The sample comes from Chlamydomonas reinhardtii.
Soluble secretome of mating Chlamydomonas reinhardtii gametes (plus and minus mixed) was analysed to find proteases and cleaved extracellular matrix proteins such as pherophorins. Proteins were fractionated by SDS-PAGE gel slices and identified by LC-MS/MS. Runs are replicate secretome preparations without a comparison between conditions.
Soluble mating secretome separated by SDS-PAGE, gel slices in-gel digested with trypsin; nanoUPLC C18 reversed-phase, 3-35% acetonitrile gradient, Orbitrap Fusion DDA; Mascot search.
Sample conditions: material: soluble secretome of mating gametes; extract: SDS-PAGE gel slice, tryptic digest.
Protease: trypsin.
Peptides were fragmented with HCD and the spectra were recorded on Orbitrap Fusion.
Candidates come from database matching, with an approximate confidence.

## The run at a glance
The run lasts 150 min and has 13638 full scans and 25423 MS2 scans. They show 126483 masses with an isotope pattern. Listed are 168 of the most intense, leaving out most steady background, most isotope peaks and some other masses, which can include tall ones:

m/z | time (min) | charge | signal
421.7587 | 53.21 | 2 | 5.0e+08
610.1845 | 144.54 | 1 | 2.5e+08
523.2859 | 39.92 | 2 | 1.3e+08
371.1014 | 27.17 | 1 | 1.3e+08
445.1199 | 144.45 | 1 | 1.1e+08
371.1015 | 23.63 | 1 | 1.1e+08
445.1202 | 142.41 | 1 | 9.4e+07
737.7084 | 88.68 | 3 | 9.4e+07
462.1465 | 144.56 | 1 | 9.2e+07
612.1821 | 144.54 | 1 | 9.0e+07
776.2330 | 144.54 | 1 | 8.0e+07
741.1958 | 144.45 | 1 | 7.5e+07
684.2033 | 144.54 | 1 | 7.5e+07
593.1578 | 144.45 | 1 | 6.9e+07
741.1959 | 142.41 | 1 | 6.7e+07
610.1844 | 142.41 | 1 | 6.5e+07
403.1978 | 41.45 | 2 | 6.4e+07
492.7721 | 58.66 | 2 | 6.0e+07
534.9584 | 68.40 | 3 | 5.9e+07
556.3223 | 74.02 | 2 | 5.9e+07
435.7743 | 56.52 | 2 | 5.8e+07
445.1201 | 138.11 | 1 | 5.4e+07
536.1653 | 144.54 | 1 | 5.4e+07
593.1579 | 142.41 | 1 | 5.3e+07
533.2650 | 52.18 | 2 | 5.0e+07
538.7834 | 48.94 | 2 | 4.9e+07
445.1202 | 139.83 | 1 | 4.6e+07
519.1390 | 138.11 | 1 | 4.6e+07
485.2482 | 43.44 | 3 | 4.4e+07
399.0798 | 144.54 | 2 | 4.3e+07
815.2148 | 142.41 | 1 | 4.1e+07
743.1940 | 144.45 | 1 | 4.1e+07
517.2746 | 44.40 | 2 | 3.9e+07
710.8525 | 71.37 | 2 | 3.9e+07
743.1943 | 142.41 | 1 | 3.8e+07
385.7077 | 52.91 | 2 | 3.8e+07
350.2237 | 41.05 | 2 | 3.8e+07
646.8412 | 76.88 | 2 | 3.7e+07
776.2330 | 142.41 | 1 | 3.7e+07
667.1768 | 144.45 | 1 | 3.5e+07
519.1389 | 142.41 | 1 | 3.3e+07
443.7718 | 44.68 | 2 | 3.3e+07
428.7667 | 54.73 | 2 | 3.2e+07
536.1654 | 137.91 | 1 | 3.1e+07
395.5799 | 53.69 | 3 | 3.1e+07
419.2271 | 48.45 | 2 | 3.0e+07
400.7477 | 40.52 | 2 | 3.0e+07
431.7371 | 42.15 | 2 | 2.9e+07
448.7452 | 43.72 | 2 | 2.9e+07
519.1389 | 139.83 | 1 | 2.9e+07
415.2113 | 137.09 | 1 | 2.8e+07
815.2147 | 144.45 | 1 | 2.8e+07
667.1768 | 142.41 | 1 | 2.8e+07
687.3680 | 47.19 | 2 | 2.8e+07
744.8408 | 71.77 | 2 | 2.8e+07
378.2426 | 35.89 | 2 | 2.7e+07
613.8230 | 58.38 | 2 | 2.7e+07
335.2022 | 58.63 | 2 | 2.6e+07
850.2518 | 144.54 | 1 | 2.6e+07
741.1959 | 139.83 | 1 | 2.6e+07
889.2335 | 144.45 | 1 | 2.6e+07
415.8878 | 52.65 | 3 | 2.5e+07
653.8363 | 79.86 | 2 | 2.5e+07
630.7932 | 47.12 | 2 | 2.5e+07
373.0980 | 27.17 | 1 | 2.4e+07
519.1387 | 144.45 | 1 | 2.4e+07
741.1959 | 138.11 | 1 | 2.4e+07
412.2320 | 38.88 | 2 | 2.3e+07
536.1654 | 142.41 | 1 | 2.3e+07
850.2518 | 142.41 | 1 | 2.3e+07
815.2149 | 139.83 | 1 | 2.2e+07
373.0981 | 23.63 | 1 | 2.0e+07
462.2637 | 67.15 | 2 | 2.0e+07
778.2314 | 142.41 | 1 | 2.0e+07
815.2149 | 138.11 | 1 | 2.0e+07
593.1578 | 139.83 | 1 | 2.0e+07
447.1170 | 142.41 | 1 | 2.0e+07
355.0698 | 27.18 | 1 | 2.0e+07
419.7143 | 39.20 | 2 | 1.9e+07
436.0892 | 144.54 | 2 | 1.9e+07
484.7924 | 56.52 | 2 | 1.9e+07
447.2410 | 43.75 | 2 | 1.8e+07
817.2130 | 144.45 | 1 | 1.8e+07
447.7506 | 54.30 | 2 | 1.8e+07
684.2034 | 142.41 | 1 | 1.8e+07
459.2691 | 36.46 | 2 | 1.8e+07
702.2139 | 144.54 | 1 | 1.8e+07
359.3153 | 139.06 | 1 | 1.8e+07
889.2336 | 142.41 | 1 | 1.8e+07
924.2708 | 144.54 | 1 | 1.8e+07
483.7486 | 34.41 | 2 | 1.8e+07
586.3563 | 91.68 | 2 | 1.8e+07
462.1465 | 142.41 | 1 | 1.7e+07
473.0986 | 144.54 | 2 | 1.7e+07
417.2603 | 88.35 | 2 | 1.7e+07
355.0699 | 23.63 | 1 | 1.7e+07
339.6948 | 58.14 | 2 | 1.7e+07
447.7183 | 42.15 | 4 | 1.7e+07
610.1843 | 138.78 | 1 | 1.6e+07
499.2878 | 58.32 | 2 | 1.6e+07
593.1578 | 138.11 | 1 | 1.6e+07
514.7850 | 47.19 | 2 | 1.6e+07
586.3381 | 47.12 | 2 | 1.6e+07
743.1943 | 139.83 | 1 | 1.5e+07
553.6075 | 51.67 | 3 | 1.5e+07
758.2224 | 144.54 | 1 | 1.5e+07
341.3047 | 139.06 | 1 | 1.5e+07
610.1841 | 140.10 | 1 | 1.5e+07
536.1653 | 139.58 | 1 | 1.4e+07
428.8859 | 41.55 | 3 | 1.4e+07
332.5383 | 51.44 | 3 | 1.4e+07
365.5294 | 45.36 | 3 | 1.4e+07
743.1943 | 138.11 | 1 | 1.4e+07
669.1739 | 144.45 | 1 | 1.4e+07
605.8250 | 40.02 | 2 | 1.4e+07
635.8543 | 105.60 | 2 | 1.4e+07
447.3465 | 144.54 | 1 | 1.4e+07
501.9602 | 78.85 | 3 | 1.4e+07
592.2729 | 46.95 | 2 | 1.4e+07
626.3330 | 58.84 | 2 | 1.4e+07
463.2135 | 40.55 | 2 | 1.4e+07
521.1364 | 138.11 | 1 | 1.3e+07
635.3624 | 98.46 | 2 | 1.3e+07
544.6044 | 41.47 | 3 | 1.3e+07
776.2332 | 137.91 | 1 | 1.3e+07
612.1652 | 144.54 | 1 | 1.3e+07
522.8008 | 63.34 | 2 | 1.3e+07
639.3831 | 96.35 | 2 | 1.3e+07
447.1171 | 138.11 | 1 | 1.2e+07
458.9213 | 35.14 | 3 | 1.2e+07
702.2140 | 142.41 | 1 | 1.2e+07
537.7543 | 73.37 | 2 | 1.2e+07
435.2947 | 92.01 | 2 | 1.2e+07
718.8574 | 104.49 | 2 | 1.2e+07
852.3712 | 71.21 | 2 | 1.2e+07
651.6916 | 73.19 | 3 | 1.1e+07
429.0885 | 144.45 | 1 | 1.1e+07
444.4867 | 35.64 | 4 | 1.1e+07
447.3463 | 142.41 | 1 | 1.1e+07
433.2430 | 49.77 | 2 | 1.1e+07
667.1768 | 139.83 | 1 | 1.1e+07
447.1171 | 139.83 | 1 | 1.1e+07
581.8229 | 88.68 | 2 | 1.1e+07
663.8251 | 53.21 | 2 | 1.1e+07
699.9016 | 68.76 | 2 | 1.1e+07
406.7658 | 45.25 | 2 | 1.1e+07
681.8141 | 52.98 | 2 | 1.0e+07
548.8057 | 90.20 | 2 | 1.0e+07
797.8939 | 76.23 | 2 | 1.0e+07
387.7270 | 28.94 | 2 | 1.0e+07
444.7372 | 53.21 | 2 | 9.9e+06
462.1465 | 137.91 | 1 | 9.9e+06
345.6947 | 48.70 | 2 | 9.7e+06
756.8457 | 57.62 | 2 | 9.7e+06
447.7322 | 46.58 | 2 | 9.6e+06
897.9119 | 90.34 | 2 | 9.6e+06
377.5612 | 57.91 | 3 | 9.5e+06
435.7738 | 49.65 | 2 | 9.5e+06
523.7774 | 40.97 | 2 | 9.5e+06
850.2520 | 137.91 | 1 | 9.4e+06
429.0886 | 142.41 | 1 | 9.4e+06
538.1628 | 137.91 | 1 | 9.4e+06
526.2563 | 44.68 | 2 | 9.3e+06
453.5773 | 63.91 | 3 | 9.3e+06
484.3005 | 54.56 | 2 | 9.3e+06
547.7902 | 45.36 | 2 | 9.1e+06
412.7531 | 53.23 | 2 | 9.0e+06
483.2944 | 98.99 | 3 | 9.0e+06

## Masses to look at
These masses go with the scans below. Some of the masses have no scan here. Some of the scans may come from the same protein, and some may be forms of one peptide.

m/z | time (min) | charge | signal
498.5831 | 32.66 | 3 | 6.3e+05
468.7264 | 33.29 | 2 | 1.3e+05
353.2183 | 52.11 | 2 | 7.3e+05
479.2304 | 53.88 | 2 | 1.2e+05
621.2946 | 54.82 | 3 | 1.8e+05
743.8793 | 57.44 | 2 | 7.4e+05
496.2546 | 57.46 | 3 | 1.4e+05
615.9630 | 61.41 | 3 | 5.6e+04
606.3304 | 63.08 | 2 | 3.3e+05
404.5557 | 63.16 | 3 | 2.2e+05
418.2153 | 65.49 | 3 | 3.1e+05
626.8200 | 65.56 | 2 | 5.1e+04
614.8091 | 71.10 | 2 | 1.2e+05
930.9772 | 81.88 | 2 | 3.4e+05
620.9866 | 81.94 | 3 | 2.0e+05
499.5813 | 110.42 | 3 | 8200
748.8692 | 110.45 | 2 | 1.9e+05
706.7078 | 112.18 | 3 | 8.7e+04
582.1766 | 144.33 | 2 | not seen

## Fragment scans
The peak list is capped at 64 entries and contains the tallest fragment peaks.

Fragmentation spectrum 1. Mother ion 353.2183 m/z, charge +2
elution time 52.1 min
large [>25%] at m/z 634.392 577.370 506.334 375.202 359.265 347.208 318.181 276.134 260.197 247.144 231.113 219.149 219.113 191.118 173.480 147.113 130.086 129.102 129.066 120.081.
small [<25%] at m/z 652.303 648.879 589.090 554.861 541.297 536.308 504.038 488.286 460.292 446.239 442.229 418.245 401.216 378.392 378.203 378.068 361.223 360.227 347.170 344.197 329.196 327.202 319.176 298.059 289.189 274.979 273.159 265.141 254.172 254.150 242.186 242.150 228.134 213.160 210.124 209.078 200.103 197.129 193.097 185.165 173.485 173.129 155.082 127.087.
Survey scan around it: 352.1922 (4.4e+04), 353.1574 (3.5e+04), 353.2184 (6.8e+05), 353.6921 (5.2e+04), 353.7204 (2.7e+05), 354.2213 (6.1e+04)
Peak annotations: 147.113 y1+; 260.197 y2+; 359.265 y3+; 506.334 y4+; 577.370 y5+; 289.189 y5++; 634.392 y6+; 129.066 b2+; 200.103 b3+; 347.170 b4+; 446.239 b5+; 129.102 y1-H2O+; 130.086 y1-NH3+; 242.186 y2-H2O+; 319.176 a4+; 418.245 a5+; 185.165 internal VI-CO; 191.118 internal AF-CO; 213.160 internal VI; 219.113 internal AF; 219.149 internal FV-CO; 247.144 internal FV; 276.134 internal GAF; 318.181 internal AFV; 360.227 internal FVI; 375.202 internal GAFV; 120.081 imm F
Possible sequences: {"AGAFVIK": 0.99}
From: Argininosuccinate lyase (ARG7, P22675)

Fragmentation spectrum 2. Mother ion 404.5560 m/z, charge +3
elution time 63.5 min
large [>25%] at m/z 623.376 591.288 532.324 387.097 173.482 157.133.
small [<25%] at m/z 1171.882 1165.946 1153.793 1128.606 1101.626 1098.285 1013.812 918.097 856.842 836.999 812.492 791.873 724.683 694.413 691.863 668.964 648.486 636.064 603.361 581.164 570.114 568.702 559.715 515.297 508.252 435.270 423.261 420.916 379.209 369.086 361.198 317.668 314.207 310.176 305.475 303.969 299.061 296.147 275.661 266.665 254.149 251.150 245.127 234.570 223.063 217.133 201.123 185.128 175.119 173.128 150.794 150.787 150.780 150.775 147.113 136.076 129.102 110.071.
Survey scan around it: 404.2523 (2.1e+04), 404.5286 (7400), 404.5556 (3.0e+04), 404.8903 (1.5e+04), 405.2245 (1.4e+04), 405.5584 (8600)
Peak annotations: 175.119 y1+; 435.270 y3+; 532.324 y4+; 266.665 y4++; 603.361 y5+; 251.150 b2+; 379.209 b3+; 508.252 b4+; 515.297 y4-NH3+; 361.198 b3-H2O+; 591.288 b5-H2O+; 296.147 b5-H2O++; 110.071 imm H
Possible sequences: {"HLQETAPFLR": 0.99}
From: Uncharacterized protein (CHLRE_06g261800v5, A0A2K3DMS7)

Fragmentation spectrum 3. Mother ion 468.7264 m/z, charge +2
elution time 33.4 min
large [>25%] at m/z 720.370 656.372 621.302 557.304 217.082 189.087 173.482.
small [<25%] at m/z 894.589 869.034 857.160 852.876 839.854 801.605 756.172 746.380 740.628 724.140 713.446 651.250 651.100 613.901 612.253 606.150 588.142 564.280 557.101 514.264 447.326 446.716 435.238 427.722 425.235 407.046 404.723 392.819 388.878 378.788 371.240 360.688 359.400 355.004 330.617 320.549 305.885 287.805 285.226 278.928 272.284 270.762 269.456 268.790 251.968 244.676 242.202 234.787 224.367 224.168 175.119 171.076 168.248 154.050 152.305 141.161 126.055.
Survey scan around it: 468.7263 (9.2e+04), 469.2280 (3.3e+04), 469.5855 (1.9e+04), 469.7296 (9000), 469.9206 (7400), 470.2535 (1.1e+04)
Peak annotations: 175.119 y1+; 435.238 y3+; 564.280 y4+; 621.302 y5+; 720.370 y6+; 360.688 y6++; 217.082 b2+; 371.240 y3-CH4SO+; 557.304 y5-CH4SO+; 656.372 y6-CH4SO+; 189.087 a2+
Possible sequences: {"SEVGELM[+15.9949]R": 0.98}
From: Argininosuccinate lyase (ARG7, P22675)

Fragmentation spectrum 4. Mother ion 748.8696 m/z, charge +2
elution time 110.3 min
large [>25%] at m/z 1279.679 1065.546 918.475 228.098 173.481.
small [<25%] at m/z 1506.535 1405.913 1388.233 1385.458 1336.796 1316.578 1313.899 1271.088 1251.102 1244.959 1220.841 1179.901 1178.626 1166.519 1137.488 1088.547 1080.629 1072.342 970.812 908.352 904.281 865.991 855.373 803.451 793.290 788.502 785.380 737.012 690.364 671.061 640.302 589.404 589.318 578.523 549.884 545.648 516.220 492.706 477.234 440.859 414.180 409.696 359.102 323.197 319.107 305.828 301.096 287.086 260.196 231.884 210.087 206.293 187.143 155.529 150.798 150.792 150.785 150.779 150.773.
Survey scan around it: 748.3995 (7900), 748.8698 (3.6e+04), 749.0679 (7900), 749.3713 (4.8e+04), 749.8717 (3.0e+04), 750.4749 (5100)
Peak annotations: 260.196 y2+; 589.318 y5+; 690.364 y6+; 803.451 y7+; 918.475 y8+; 1065.546 y9+; 1178.626 y10+; 1279.679 y11+; 319.107 b3+; 301.096 b3-H2O+; 414.180 b4-H2O+; 477.234 internal TLFD
Possible sequences: {"GC[+57.0215]TLFDLTVDDLK": 0.99}
From: Argininosuccinate lyase (ARG7, P22675)

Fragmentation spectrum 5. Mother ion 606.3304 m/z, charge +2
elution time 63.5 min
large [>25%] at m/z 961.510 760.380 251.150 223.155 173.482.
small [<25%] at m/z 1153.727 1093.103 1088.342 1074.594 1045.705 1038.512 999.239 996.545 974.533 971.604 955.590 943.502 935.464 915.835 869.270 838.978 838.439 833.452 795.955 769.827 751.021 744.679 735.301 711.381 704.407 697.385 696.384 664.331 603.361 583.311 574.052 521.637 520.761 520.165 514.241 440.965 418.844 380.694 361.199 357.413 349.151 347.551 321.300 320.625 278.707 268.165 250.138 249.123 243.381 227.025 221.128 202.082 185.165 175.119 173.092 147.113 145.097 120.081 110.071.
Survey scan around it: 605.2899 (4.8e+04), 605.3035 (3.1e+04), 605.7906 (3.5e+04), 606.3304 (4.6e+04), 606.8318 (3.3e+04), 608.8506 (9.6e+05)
Same neutral mass as scan 2, in a different charge state and at about the same time. Shared peaks include that scan's b2+, y1+ and y5+.
Peak annotations: 175.119 y1+; 603.361 y5+; 704.407 y6+; 833.452 y7+; 961.510 y8+; 1074.594 y9+; 251.150 b2+; 943.502 y8-H2O+; 361.199 b3-H2O+; 223.155 a2+; 110.071 imm H; 120.081 imm F
Possible sequences: {"HLQETAPFLR": 0.99}
From: Uncharacterized protein (CHLRE_06g261800v5, A0A2K3DMS7)

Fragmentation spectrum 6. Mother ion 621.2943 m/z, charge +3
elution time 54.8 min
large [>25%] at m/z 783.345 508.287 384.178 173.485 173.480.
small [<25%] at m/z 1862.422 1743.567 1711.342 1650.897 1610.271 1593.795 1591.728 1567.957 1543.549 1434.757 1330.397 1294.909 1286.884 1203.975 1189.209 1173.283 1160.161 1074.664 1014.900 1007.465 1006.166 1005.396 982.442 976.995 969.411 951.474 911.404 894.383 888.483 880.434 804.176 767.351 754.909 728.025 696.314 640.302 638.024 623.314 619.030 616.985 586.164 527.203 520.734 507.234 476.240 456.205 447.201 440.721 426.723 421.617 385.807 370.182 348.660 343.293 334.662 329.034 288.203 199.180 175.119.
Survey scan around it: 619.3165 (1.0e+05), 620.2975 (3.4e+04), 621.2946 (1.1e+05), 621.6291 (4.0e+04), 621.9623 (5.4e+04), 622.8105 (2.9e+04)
Peak annotations: 175.119 y1+; 288.203 y2+; 508.287 y4+; 623.314 y5+; 783.345 y6+; 911.404 y7+; 456.205 y7++; 982.442 y8+; 696.314 b6+; 348.660 b6++; 767.351 b7+; 384.178 b7++; 880.434 b8+; 440.721 b8++; 951.474 b9+; 476.240 b9++; 894.383 y7-NH3+; 447.201 y7-H2O++
Possible sequences: {"VM[+15.9949]SHPQALAQC[+57.0215]DGYLR": 0.99}
From: Uncharacterized protein (CHLRE_06g261800v5, A0A2K3DMS7)

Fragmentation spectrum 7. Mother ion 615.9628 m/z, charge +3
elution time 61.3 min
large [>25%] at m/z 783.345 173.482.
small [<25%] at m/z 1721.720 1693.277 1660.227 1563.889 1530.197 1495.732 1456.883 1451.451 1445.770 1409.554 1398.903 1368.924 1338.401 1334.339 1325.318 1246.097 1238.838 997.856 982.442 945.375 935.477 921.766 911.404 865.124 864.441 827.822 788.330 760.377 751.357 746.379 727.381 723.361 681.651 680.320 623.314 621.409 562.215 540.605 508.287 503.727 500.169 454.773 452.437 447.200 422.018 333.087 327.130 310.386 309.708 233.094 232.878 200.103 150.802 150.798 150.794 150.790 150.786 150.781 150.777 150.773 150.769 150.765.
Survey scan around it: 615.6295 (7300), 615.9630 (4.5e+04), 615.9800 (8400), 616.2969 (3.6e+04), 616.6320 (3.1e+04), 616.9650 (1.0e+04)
Relative to scan 6, the neutral mass is about 15.99 Da lighter. Shared peaks include that scan's y4+, y5+, y6+, y7+ and y8+. Moved by the same mass: that scan's b6+ to 680.320, b7+ to 751.357, b8+ to 864.441, b9+ to 935.477.
Peak annotations: 508.287 y4+; 623.314 y5+; 783.345 y6+; 911.404 y7+; 982.442 y8+; 680.320 b6+; 751.357 b7+; 864.441 b8+; 935.477 b9+; 447.200 y7-H2O++; 723.361 a7+; 333.087 internal C[+57.0215]DG
Possible sequences: {"VMSHPQALAQC[+57.0215]DGYLR": 0.90}
From: Uncharacterized protein (CHLRE_06g261800v5, A0A2K3DMS7)

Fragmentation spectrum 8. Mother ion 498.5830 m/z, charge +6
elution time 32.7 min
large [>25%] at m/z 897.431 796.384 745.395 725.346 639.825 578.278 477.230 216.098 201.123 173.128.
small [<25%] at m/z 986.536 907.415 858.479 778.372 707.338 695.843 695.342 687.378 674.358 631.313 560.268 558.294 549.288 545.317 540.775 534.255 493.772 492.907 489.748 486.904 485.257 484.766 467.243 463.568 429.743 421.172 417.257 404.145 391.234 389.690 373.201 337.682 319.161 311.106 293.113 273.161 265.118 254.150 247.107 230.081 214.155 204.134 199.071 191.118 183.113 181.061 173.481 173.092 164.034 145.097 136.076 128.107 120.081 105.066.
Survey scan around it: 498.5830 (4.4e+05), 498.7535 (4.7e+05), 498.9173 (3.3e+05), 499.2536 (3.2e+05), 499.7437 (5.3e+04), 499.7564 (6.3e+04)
Peak annotations: none made
Possible sequences: no confident match
Several fragments fit a peptide of similar m/z: SQYEQLAEQNRK [z=3] - 216.098 b2+; 417.257 y3+; 545.317 y4+; 674.358 y5+; 745.395 y6+; 858.479 y7+; 986.536 y8+

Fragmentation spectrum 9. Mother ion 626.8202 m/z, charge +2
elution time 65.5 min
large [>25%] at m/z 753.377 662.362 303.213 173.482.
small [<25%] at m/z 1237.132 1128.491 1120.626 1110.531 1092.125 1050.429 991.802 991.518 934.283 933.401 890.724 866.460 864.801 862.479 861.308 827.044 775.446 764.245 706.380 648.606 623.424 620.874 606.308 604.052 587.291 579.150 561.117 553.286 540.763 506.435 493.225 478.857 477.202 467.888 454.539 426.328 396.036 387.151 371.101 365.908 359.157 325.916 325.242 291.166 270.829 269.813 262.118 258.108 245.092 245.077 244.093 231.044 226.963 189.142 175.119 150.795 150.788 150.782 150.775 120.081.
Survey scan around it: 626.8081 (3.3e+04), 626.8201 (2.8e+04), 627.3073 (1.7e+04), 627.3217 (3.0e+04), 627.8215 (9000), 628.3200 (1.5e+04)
Peak annotations: 175.119 y1+; 303.213 y2+; 662.362 y5+; 775.446 y6+; 862.479 y7+; 991.518 y8+; 553.286 y9++; 262.118 b2+; 245.092 b2-NH3+; 933.401 b8-NH3+; 120.081 imm F
Possible sequences: {"FNESLPFDKR": 0.99}
From: Argininosuccinate lyase (ARG7, P22675)
Apparently also in the isolation window: AADEIFISDGSK [z=2] - 258.108 b3+; 291.166 y3+; 387.151 b4+; 493.225 y5+; 606.308 y6+; 753.377 y7+; 866.460 y8+; 1110.531 y10+

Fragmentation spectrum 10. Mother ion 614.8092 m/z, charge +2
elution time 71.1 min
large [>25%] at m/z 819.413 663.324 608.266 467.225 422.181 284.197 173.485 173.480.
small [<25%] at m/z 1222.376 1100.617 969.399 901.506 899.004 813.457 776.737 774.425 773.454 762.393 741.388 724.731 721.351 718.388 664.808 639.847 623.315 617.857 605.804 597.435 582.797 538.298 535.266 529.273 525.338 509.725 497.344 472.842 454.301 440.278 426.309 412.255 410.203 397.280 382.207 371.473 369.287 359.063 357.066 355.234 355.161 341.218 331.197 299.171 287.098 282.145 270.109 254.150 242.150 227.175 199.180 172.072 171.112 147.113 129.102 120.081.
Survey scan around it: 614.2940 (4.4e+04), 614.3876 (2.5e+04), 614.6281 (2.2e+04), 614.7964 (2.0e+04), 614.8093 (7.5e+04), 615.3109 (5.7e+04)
Peak annotations: 422.181 y3+; 535.266 y4+; 663.324 y6+; 762.393 y7+; 819.413 y8+; 282.145 b3+; 410.203 b4+; 467.225 b5+; 623.315 b7+; 254.150 a3+; 382.207 a4+; 605.804 precursor-H2O++; 242.150 internal GAI; 299.171 internal GLQ; 341.218 internal VGAI
Possible sequences: {"[-17.0265]-QGLQGVGAIC[+57.0215]SR": 0.99}
From: Uncharacterized protein (CHLRE_06g261800v5, A0A2K3DMS7)

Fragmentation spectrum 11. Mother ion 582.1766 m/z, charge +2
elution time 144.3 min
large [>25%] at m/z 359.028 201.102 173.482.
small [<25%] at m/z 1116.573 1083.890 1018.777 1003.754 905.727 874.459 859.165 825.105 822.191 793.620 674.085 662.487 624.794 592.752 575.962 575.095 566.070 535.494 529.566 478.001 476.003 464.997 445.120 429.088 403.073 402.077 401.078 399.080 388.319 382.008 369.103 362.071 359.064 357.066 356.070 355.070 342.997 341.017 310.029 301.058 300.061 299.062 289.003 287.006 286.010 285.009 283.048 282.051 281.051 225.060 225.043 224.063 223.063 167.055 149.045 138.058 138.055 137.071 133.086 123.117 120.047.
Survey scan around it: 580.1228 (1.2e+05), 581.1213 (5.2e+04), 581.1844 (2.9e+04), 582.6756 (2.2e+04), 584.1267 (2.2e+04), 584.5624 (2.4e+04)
Peak annotations: none made
Possible sequences: unknown

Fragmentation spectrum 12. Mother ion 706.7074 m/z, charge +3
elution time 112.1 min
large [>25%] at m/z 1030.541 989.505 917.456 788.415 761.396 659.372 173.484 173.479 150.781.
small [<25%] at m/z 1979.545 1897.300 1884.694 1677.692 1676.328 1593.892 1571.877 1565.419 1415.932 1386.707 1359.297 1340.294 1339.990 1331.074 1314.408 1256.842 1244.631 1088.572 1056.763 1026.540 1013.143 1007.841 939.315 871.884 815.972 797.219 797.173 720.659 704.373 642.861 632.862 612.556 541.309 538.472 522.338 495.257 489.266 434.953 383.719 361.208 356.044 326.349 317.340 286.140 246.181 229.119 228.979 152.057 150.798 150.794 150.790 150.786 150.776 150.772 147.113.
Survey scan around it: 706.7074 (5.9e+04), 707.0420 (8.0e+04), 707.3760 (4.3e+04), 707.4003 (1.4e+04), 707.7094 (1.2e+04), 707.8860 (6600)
Peak annotations: 147.113 y1+; 246.181 y2+; 361.208 y3+; 489.266 y4+; 659.372 y6+; 788.415 y7+; 917.456 y8+; 1030.541 y9+; 1244.631 y11+; 541.309 b5+; 704.373 b6+; 761.396 b7+; 989.505 b9+; 495.257 b9++; 1088.572 b10+; 286.140 internal GLD
Possible sequences: {"RAAELYGLDVLEEGIQDVK": 0.99}
From: Uncharacterized protein (CHLRE_06g261800v5, A0A2K3DMS7)

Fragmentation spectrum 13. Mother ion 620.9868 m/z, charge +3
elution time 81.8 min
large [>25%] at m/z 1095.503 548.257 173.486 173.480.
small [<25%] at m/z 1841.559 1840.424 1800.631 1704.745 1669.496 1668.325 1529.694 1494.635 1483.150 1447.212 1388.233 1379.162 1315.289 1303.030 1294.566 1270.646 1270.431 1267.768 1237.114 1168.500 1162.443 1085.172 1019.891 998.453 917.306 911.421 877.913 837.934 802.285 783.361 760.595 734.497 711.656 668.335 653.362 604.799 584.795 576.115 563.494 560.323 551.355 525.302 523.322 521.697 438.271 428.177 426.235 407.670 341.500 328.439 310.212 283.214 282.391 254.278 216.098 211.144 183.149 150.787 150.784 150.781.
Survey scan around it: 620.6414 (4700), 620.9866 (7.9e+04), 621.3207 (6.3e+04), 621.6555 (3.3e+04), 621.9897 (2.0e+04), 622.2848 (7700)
Peak annotations: 668.335 y6+; 783.361 y7+; 911.421 y8+; 998.453 y9+; 1095.503 y10+; 548.257 y10++; 604.799 y11++; 216.098 b2+; 426.235 b4+; 525.302 b5+; 653.362 b6+; 310.212 internal PIV; 428.177 internal PSQD; 438.271 internal PIVQ; 551.355 internal PIVQI
Possible sequences: {"TNPIVQIPSQDGTSFTR": 0.99}
From: Uncharacterized protein (CHLRE_06g261800v5, A0A2K3DMS7)

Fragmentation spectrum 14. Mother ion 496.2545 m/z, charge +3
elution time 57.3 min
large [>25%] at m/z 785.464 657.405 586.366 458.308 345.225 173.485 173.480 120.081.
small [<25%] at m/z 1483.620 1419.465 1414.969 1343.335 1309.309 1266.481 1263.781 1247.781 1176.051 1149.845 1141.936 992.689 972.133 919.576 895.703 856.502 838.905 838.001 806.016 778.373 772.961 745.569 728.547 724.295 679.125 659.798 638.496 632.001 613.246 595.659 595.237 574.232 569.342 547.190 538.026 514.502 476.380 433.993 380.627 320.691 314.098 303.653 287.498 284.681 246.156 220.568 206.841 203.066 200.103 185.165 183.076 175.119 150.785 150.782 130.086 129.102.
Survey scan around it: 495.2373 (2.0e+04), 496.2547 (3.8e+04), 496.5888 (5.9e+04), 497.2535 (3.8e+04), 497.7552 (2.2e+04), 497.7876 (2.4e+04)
Peak annotations: 175.119 y1+; 246.156 y2+; 345.225 y3+; 458.308 y4+; 586.366 y5+; 657.405 y6+; 785.464 y8+; 856.502 y9+; 569.342 y5-NH3+; 320.691 y6-NH3++; 183.076 b2-H2O+; 613.246 b6-H2O+; 200.103 internal AGA
Possible sequences: {"EAVDDTAGAAQIVAR": 0.99}
From: Uncharacterized protein (CHLRE_06g261800v5, A0A2K3DMS7)

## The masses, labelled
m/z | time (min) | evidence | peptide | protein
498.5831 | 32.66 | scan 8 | unknown | -
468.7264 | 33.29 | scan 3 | SEVGELM[+15.9949]R | ARG7
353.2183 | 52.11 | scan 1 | AGAFVIK | ARG7
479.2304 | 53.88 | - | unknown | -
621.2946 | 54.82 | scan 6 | VM[+15.9949]SHPQALAQC[+57.0215]DGYLR | Uncharacterized protein (A0A2K3DMS7)
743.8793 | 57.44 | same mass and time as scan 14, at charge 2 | EAVDDTAGAAQIVAR | Uncharacterized protein (A0A2K3DMS7)
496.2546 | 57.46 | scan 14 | EAVDDTAGAAQIVAR | Uncharacterized protein (A0A2K3DMS7)
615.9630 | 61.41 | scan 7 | VMSHPQALAQC[+57.0215]DGYLR | Uncharacterized protein (A0A2K3DMS7)
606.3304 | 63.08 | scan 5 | HLQETAPFLR | Uncharacterized protein (A0A2K3DMS7)
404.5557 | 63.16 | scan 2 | HLQETAPFLR | Uncharacterized protein (A0A2K3DMS7)
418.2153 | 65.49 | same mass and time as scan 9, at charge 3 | FNESLPFDKR | ARG7
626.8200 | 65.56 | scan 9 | FNESLPFDKR | ARG7
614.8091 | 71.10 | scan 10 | [-17.0265]-QGLQGVGAIC[+57.0215]SR | Uncharacterized protein (A0A2K3DMS7)
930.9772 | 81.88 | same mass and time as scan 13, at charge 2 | TNPIVQIPSQDGTSFTR | Uncharacterized protein (A0A2K3DMS7)
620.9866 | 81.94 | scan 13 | TNPIVQIPSQDGTSFTR | Uncharacterized protein (A0A2K3DMS7)
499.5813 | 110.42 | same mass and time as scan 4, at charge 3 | GC[+57.0215]TLFDLTVDDLK | ARG7
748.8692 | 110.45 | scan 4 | GC[+57.0215]TLFDLTVDDLK | ARG7
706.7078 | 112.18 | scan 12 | RAAELYGLDVLEEGIQDVK | Uncharacterized protein (A0A2K3DMS7)
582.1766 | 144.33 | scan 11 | unknown | -

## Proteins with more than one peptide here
- Scans 1, 3, 4 and 9: 4 peptides of Argininosuccinate lyase (ARG7, P22675). These scans cover residues 31-40, 83-89, 141-148 and 410-422 of its 473 residues.
- Scans 2, 5, 6, 7, 10, 12, 13 and 14: 6 peptides of Uncharacterized protein (CHLRE_06g261800v5, A0A2K3DMS7). These scans cover residues 164-179, 186-231, 294-310 and 336-345 of its 374 residues.